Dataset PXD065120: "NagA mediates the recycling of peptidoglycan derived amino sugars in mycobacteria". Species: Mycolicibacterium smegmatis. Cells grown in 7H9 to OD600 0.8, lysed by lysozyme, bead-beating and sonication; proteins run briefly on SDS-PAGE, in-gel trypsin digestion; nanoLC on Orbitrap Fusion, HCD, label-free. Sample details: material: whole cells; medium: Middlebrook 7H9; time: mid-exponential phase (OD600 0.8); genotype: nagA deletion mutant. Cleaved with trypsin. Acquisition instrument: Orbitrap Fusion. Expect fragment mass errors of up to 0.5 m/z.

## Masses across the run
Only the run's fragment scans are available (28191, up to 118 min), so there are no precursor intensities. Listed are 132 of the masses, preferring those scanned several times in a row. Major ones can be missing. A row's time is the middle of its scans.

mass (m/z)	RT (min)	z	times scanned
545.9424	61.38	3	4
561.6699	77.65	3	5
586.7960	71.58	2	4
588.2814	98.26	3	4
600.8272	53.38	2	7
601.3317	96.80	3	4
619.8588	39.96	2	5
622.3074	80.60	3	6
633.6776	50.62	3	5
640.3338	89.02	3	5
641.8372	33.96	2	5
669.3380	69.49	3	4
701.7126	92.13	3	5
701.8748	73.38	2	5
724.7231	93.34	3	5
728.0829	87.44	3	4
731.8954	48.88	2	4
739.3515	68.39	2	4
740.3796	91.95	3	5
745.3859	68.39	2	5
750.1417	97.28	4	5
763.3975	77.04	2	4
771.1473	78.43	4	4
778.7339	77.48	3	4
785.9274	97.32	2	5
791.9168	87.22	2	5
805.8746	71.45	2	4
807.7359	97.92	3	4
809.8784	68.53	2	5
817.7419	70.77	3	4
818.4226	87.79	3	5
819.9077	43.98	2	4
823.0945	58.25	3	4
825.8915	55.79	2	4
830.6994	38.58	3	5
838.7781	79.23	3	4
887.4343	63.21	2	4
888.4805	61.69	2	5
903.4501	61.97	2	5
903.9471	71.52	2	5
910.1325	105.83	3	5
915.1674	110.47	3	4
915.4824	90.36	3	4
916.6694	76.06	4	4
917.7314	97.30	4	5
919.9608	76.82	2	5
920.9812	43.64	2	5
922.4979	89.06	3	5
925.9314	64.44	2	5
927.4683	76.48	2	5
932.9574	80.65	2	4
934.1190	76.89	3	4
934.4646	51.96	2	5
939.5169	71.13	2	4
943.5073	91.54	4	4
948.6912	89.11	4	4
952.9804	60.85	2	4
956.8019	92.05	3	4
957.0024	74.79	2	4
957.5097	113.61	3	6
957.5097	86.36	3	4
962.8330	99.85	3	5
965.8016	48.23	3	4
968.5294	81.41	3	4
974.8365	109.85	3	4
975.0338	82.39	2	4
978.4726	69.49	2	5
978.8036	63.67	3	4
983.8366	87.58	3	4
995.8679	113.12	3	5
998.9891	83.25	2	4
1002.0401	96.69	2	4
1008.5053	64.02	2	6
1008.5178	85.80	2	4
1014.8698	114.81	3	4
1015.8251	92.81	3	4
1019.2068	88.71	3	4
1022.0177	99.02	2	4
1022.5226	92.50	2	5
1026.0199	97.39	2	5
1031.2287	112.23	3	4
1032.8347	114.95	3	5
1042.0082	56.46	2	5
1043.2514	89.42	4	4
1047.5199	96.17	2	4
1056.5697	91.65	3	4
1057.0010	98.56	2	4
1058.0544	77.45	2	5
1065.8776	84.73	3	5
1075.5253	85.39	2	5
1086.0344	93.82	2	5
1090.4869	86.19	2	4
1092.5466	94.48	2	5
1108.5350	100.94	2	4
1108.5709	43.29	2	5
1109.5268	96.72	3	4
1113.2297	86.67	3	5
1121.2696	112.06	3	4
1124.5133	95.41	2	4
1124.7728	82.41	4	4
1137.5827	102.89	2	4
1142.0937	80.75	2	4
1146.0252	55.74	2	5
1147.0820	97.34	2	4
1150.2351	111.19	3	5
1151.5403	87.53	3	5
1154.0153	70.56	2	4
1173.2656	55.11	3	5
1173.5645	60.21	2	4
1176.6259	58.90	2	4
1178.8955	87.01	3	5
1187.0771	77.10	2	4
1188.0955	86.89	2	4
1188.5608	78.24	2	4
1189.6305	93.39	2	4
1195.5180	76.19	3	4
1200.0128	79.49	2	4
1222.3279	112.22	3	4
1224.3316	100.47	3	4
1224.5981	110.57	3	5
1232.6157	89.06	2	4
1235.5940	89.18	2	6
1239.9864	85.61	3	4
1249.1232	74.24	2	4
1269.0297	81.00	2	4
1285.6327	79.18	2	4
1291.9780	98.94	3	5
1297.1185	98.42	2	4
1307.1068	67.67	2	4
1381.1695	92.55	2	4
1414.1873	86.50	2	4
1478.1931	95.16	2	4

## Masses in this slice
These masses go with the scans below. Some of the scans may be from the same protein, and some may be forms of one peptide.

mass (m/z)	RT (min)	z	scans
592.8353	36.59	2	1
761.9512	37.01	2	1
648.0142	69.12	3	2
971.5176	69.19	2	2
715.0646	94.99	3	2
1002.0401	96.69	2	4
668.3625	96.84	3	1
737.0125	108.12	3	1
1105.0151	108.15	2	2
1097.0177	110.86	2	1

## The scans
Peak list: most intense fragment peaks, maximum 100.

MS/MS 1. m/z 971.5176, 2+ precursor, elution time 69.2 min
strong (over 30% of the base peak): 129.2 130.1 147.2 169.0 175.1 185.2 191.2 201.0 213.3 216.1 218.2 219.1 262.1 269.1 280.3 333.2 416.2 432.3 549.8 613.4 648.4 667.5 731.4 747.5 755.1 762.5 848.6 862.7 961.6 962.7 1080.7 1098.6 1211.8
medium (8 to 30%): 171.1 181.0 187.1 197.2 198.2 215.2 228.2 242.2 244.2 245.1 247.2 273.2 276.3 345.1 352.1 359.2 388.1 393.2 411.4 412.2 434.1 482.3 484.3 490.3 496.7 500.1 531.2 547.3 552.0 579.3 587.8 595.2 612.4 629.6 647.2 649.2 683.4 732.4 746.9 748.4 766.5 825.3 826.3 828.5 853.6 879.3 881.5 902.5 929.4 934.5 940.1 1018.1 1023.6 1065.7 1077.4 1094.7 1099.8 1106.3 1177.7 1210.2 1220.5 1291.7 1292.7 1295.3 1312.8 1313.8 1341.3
Assignments:
m/z 147.2: y1 +K
m/z 218.2: y2 +A
m/z 432.3: y4 +VD
m/z 547.3: y5 +D
m/z 648.4: y6 +T
m/z 747.5: y7 +V
m/z 848.6: y8 +T
m/z 961.6: y9 +L
m/z 1098.6: y10 +H
m/z 549.8: y10++
m/z 1211.8: y11 +I
m/z 1312.8: y12 +T
m/z 755.1: y14++ +PV
m/z 862.7: y17++ +GGT
m/z 276.3: b3 +AFG
m/z 531.2: b6 +GTP
m/z 731.4: b8 +VT
m/z 1094.7: b11 +IHL
m/z 129.2: y1-H2O
m/z 201.0: b2-H2O
m/z 416.2: b5-H2O
m/z 612.4: b7-H2O
m/z 1177.7: b12-H2O
m/z 191.2: a2
m/z 333.2: y3 or b4
m/z 649.2: y6 isotope
m/z 732.4: b8 isotope
m/z 1099.8: y10 isotope
m/z 1313.8: y12 isotope
Possible peptides:
- AFGGTPVTIHLTVTDVDAK: 0.99
Protein: Glyoxalase/bleomycin resistance protein/dioxygenase (MSMEI_5530, I7FL00)

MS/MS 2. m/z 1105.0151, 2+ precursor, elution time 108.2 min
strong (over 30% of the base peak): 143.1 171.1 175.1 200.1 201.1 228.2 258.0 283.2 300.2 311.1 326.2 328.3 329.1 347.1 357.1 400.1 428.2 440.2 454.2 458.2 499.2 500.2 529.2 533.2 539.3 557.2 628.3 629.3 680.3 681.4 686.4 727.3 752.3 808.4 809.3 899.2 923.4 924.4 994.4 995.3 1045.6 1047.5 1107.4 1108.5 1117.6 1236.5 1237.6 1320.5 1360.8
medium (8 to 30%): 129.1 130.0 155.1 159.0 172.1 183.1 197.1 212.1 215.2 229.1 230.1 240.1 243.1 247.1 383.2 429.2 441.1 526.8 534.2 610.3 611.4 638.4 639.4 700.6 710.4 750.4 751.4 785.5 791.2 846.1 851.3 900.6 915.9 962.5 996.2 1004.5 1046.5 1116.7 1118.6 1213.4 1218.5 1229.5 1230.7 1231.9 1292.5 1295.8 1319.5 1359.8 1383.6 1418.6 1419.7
Assignments:
m/z 175.1: y1 +R
m/z 347.1: y3 +GD
m/z 533.2: y4 +W
m/z 680.3: y5 +F
m/z 923.4: y7 +DQ
m/z 994.4: y8 +A
m/z 1107.4: y9 +L
m/z 1236.5: y10 +E
m/z 1383.6: y11 +M[Oxidation]
m/z 171.1: b2 +AV
m/z 300.2: b3 +E
m/z 428.2: b5 +AG
m/z 499.2: b6 +A
m/z 628.3: b7 +E
m/z 727.3: b8 +V
m/z 1218.5: y10-H2O
m/z 610.3: b7-H2O
m/z 143.1: a2
m/z 808.4: y6 or b9-H2O
m/z 159.0: imm W
m/z 534.2: y4 isotope
m/z 681.4: y5 isotope
m/z 924.4: y7 isotope
m/z 995.3: y8 isotope
Possible peptides:
- AVEAGAEVVM[Oxidation]ELADQFWGDR: 0.99
Protein: Glyoxalase/bleomycin resistance protein/dioxygenase (MSMEI_5530, I7FL00)

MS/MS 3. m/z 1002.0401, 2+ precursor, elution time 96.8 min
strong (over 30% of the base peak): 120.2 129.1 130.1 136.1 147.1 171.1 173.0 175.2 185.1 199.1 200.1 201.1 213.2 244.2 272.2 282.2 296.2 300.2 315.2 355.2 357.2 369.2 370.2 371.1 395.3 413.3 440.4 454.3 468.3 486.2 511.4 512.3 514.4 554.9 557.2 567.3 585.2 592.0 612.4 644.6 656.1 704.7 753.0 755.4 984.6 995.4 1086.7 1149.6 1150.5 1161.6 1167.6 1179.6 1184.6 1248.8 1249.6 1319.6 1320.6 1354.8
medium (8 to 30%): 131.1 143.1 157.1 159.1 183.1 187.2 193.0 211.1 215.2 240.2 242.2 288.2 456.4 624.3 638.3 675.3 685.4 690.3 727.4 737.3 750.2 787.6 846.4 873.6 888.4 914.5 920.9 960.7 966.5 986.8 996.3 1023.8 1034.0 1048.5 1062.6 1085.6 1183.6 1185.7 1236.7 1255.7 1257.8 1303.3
Assignments:
m/z 147.1: y1 +K
m/z 315.2: y3 +AP
m/z 1048.5: y10
m/z 1149.6: y11 +T
m/z 1248.8: y12 +V
m/z 1319.6: y13 +A
m/z 157.1: b2 +VG
m/z 272.2: b3 +D
m/z 486.2: b5 +IT
m/z 585.2: b6 +V
m/z 755.4: b8 +VA
m/z 468.3: b5-H2O
m/z 567.3: b6-H2O
m/z 737.3: b8-H2O
m/z 727.4: a8
m/z 1085.6: a12
m/z 129.1: a2 or y1-H2O
m/z 244.2: y2 or a3
m/z 1249.6: y12 isotope
m/z 1320.6: y13 isotope
Possible peptides:
- VGDITVVAVTGTVDM[Oxidation]LTAPK: 0.99
Protein: Anti-sigma factor antagonist (MSMEG_6127, A0R5B0)

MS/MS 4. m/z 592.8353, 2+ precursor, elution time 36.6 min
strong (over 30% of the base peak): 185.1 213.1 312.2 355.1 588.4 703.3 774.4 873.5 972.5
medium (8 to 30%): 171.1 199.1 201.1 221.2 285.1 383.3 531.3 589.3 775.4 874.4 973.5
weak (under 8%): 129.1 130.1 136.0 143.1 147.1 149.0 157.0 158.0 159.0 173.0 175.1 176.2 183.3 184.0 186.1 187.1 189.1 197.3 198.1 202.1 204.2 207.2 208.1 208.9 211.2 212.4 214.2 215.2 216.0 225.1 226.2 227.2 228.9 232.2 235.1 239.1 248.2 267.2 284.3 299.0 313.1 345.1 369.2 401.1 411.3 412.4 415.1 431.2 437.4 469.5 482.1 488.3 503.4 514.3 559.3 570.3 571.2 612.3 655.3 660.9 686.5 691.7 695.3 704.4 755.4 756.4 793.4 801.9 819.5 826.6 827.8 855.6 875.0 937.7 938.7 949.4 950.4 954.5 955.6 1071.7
Assignments:
m/z 175.1: y1 +R
m/z 531.3: y5
m/z 588.4: y6 +G
m/z 703.3: y7 +D
m/z 774.4: y8 +A
m/z 873.5: y9 +V
m/z 972.5: y10 +V
m/z 213.1: b2 +LV
m/z 312.2: b3 +V
m/z 411.3: b4 +V
m/z 514.3: y5-NH3
m/z 570.3: y6-H2O
m/z 756.4: y8-H2O
m/z 185.1: a2
m/z 284.3: a3
m/z 383.3: a4
m/z 589.3: y6 isotope
m/z 704.4: y7 isotope
m/z 775.4: y8 isotope
m/z 874.4: y9 isotope
m/z 973.5: y10 isotope
Possible peptides:
- LVVVADGPATSR: 0.99
Protein: Anti-sigma factor antagonist (MSMEG_6127, A0R5B0)

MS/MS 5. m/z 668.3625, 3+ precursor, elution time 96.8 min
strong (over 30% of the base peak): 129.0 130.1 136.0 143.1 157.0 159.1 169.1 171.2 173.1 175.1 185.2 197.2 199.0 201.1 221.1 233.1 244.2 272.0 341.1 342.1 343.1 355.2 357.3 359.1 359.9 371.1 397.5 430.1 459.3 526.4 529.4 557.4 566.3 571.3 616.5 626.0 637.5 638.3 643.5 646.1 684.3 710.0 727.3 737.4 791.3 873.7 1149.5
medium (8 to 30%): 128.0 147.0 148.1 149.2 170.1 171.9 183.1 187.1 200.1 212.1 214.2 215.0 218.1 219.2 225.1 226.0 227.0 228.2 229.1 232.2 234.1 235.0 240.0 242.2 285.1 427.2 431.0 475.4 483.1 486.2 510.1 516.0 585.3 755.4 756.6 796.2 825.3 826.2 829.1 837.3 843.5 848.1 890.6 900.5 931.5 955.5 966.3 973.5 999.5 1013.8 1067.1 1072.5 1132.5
Same neutral mass as scan 3, in a different charge state and at about the same time. The peaks in common include scan 3's b2, b3, b5, b6, b8, y1 and y11.
Assignments:
m/z 147.0: y1 +K
m/z 244.2: y2 +P
m/z 529.4: y5 +LTA
m/z 791.3: y7 +DM[Oxidation]
m/z 890.6: y8 +V
m/z 1149.5: y11 +TGT
m/z 710.0: y14++ +VAV
m/z 157.0: b2 +VG
m/z 272.0: b3 +D
m/z 486.2: b5 +IT
m/z 585.3: b6 +V
m/z 684.3: b7 +V
m/z 755.4: b8 +A
m/z 955.5: b10 +VT
m/z 557.4: b12++ +GT
m/z 227.0: y2-NH3
m/z 973.5: y9-H2O
m/z 129.0: a2 or y1-H2O
Possible peptides:
- VGDITVVAVTGTVDM[Oxidation]LTAPK: 0.99
Protein: Anti-sigma factor antagonist (MSMEG_6127, A0R5B0)

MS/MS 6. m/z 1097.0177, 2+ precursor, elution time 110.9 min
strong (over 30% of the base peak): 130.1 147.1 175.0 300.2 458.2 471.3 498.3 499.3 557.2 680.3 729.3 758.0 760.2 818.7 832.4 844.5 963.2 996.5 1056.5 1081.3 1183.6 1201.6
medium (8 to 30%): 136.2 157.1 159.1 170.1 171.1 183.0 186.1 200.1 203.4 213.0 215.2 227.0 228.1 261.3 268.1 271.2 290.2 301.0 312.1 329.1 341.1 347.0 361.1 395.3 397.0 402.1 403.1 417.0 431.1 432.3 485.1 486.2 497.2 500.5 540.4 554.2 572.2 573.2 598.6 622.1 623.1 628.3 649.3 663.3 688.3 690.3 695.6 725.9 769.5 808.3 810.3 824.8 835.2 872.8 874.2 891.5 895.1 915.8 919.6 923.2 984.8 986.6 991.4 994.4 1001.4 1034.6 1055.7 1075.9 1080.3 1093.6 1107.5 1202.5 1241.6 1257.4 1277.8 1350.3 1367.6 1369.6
Against scan 2, the neutral mass is about 15.99 Da lighter. The peaks in common include scan 2's b6, b7, y1, y3, y5, y7, y8 and y9. Shifted by that mass: that scan's y11 to 1367.6.
Assignments:
m/z 175.0: y1 +R
m/z 290.2: y2 +D
m/z 347.0: y3 +G
m/z 680.3: y5 +FW
m/z 923.2: y7 +DQ
m/z 994.4: y8 +A
m/z 1107.5: y9 +L
m/z 1367.6: y11 +ME
m/z 300.2: b3 +AVE
m/z 499.3: b6 +AGA
m/z 628.3: b7 +E
m/z 157.1: y1-H2O
m/z 663.3: y5-NH3
m/z 471.3: a6
m/z 808.3: y6 or b9-H2O
m/z 159.1: imm W
Possible peptides:
- AVEAGAEVVMELADQFWGDR: 0.90
Protein: Glyoxalase/bleomycin resistance protein/dioxygenase (MSMEI_5530, I7FL00)

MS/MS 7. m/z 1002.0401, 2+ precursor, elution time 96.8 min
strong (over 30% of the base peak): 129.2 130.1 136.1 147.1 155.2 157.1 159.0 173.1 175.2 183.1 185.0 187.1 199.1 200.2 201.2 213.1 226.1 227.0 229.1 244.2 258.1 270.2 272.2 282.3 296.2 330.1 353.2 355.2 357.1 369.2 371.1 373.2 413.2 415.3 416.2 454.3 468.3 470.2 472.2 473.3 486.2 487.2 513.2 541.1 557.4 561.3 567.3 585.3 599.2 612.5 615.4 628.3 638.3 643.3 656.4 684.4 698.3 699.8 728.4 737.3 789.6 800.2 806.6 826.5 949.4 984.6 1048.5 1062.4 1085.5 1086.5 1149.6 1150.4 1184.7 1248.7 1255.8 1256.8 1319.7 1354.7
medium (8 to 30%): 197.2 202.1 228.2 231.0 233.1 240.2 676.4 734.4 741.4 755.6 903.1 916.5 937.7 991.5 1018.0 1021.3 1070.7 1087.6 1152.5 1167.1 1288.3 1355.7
Same precursor as scan 3 and at about the same time. Shared peaks include scan 3's b3, b5, b6, y1, y10, y11, y12 and y13.
Assignments:
m/z 147.1: y1 +K
m/z 416.2: y4 +TAP
m/z 676.4: y6 +M[Oxidation]L
m/z 991.5: y9 +TVD
m/z 1048.5: y10 +G
m/z 1149.6: y11 +T
m/z 1248.7: y12 +V
m/z 1319.7: y13 +A
m/z 157.1: b2 +VG
m/z 272.2: b3 +D
m/z 486.2: b5 +IT
m/z 585.3: b6 +V
m/z 684.4: b7 +V
m/z 567.3: b6-H2O
m/z 937.7: b10-H2O
m/z 244.2: y2 or a3
m/z 1150.4: y11 isotope
Possible peptides:
- VGDITVVAVTGTVDM[Oxidation]LTAPK: 0.98
Protein: Anti-sigma factor antagonist (MSMEG_6127, A0R5B0)

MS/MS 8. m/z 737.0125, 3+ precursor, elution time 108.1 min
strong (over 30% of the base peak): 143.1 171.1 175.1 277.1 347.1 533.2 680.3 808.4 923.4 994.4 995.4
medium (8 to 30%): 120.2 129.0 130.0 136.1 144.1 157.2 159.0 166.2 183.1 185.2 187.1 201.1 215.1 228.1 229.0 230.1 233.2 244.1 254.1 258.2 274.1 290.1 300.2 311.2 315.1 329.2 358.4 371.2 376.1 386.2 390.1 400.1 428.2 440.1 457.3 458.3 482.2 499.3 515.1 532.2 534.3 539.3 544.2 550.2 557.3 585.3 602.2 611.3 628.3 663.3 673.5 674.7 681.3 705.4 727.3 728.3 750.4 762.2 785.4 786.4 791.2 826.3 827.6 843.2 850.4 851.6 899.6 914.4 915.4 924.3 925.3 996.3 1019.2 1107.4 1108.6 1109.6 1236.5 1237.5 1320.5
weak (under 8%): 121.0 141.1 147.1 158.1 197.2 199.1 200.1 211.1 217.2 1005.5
The same neutral mass as scan 2, in a different charge state and at about the same time. The peaks in common include scan 2's y1, y3, y4, y5, y7, y8, y9 and y10.
Assignments:
m/z 175.1: y1 +R
m/z 290.1: y2 +D
m/z 347.1: y3 +G
m/z 533.2: y4 +W
m/z 680.3: y5 +F
m/z 808.4: y6 +Q
m/z 923.4: y7 +D
m/z 994.4: y8 +A
m/z 1107.4: y9 +L
m/z 1236.5: y10 +E
m/z 171.1: b2 +AV
m/z 300.2: b3 +E
m/z 371.2: b4 +A
m/z 428.2: b5 +G
m/z 499.3: b6 +A
m/z 628.3: b7 +E
m/z 727.3: b8 +V
m/z 826.3: b9 +V
m/z 663.3: y5-NH3
m/z 143.1: a2
m/z 120.2: imm F
m/z 159.0: imm W
m/z 681.3: y5 isotope
m/z 924.3: y7 isotope
m/z 995.4: y8 isotope
m/z 1108.6: y9 isotope
m/z 1237.5: y10 isotope
Possible peptides:
- AVEAGAEVVM[Oxidation]ELADQFWGDR: 0.99
Protein: Glyoxalase/bleomycin resistance protein/dioxygenase (MSMEI_5530, I7FL00)

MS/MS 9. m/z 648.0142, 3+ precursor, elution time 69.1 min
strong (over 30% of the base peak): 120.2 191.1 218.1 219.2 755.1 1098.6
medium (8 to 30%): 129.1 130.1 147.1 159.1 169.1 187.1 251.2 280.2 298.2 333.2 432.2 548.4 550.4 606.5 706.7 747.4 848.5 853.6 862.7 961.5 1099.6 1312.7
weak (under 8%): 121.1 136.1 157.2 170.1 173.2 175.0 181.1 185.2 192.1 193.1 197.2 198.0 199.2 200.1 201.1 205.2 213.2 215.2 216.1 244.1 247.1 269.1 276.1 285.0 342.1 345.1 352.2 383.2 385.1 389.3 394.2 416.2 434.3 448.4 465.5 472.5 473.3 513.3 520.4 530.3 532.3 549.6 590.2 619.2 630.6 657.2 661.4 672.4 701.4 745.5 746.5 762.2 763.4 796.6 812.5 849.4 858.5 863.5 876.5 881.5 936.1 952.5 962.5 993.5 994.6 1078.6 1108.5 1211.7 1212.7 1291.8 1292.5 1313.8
The same neutral mass as scan 1, at another charge and at about the same time. The peaks in common include scan 1's y7, y8, y9, y10, y11, y12, y14++ and y17++.
Assignments:
m/z 147.1: y1 +K
m/z 218.1: y2 +A
m/z 432.2: y4 +VD
m/z 747.4: y7 +VTD
m/z 848.5: y8 +T
m/z 961.5: y9 +L
m/z 1098.6: y10 +H
m/z 1211.7: y11 +I
m/z 606.5: y11++
m/z 1312.7: y12 +T
m/z 706.7: y13++ +V
m/z 755.1: y14++ +P
m/z 862.7: y17++ +GGT
m/z 936.1: y18++ +F
m/z 276.1: b3 +AFG
m/z 434.3: b5 +GT
m/z 129.1: y1-H2O
m/z 130.1: y1-NH3
m/z 530.3: y5-NH3
m/z 853.6: y17-H2O++
m/z 416.2: b5-H2O
m/z 513.3: b6-H2O
m/z 191.1: a2
m/z 333.2: y3 or b4
m/z 120.2: imm F
m/z 849.4: y8 isotope
m/z 962.5: y9 isotope
m/z 1099.6: y10 isotope
m/z 1212.7: y11 isotope
m/z 1313.8: y12 isotope
Possible peptides:
- AFGGTPVTIHLTVTDVDAK: 0.99
Protein: Glyoxalase/bleomycin resistance protein/dioxygenase (MSMEI_5530, I7FL00)

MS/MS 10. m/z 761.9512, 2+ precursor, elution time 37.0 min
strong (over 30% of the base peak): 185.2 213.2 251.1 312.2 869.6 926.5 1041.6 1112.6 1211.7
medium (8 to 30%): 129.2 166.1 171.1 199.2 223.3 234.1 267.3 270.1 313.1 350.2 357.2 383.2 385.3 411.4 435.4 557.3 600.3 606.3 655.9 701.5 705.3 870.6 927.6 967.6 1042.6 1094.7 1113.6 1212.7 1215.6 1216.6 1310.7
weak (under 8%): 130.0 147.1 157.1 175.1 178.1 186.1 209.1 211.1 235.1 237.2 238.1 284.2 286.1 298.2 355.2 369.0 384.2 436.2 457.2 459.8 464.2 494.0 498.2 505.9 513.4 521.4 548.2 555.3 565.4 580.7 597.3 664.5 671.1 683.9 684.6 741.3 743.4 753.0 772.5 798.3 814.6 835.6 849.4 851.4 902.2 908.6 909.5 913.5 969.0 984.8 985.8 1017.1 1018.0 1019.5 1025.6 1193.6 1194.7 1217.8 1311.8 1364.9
Relative to scan 4, the neutral mass is about 338.23 Da heavier. Recurring here: scan 4's b2, b3 and b4. Shifted by that mass: that scan's y1 to 513.4 (y4 here), y5 to 869.6 (y8 here), y6 to 926.5 (y9 here), y7 to 1041.6 (y10 here), y8 to 1112.6 (y11 here).
Assignments:
m/z 147.1: y1 +K
m/z 357.2: y3 +PL
m/z 513.4: y4 +R
m/z 600.3: y5 +S
m/z 701.5: y6 +T
m/z 772.5: y7 +A
m/z 869.6: y8 +P
m/z 435.4: y8++
m/z 926.5: y9 +G
m/z 1041.6: y10 +D
m/z 521.4: y10++
m/z 1112.6: y11 +A
m/z 1211.7: y12 +V
m/z 606.3: y12++
m/z 1310.7: y13 +V
m/z 655.9: y13++
m/z 213.2: b2 +LV
m/z 312.2: b3 +V
m/z 411.4: b4 +V
m/z 129.2: y1-H2O
m/z 908.6: y9-H2O
m/z 909.5: y9-NH3
m/z 1094.7: y11-H2O
m/z 1193.6: y12-H2O
m/z 1194.7: y12-NH3
m/z 185.2: a2
m/z 284.2: a3
m/z 753.0: precursor-H2O++
m/z 870.6: y8 isotope
m/z 927.6: y9 isotope
m/z 1042.6: y10 isotope
m/z 1113.6: y11 isotope
m/z 1212.7: y12 isotope
m/z 1311.8: y13 isotope
Possible peptides:
- LVVVADGPATSRPLK: 0.99
Protein: Anti-sigma factor antagonist (MSMEG_6127, A0R5B0)

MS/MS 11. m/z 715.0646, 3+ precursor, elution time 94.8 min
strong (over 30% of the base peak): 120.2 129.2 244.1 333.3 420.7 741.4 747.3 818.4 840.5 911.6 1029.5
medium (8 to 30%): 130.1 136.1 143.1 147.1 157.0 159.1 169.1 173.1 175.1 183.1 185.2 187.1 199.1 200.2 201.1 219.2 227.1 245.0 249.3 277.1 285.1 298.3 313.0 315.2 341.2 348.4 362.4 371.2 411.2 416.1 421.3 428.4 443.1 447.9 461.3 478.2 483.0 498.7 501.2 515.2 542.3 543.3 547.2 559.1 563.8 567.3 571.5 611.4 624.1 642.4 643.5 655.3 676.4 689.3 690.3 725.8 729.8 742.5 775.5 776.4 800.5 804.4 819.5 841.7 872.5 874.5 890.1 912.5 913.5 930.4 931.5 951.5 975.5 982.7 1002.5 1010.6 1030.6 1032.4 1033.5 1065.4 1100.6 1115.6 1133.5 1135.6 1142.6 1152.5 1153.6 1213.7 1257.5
Assignments:
m/z 147.1: y1 +K
m/z 244.1: y2 +P
m/z 315.2: y3 +A
m/z 416.1: y4 +T
m/z 775.5: y7 +DML
m/z 874.5: y8 +V
m/z 975.5: y9 +T
m/z 1032.4: y10 +G
m/z 1133.5: y11 +T
m/z 567.3: y11++
m/z 642.4: b6
m/z 741.4: b7 +V
m/z 371.2: b7++
m/z 840.5: b8 +V
m/z 420.7: b8++
m/z 911.6: b9 +A
m/z 1010.6: b10 +V
m/z 411.2: b4-NH3
m/z 285.1: a3
m/z 129.2: a1 or y1-H2O
m/z 912.5: b9 isotope
Possible peptides:
- RVGDITVVAVTGTVDMLTAPK: 0.99
Protein: Anti-sigma factor antagonist (MSMEG_6127, A0R5B0)

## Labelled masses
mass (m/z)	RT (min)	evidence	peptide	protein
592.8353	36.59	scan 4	LVVVADGPATSR	Anti-sigma factor antagonist (A0R5B0)
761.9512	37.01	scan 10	LVVVADGPATSRPLK	Anti-sigma factor antagonist (A0R5B0)
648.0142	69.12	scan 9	AFGGTPVTIHLTVTDVDAK	Glyoxalase/bleomycin resistance protein/dioxygenase (I7FL00)
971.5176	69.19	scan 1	AFGGTPVTIHLTVTDVDAK	Glyoxalase/bleomycin resistance protein/dioxygenase (I7FL00)
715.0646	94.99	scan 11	RVGDITVVAVTGTVDMLTAPK	Anti-sigma factor antagonist (A0R5B0)
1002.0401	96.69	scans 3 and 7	VGDITVVAVTGTVDM[Oxidation]LTAPK	Anti-sigma factor antagonist (A0R5B0)
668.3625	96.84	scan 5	VGDITVVAVTGTVDM[Oxidation]LTAPK	Anti-sigma factor antagonist (A0R5B0)
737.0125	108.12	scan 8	AVEAGAEVVM[Oxidation]ELADQFWGDR	Glyoxalase/bleomycin resistance protein/dioxygenase (I7FL00)
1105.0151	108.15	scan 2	AVEAGAEVVM[Oxidation]ELADQFWGDR	Glyoxalase/bleomycin resistance protein/dioxygenase (I7FL00)
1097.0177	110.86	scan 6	AVEAGAEVVMELADQFWGDR	Glyoxalase/bleomycin resistance protein/dioxygenase (I7FL00)

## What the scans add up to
- Scans 1, 2, 6, 8 and 9: 2 peptides of Glyoxalase/bleomycin resistance protein/dioxygenase (MSMEI_5530, I7FL00). These scans cover residues 75-93 and 97-116 of its 151 residues.
- Scans 3, 4, 5, 7, 10 and 11: 4 peptides of Anti-sigma factor antagonist (MSMEG_6127, A0R5B0). These scans cover residues 15-35 and 82-96 of its 119 residues.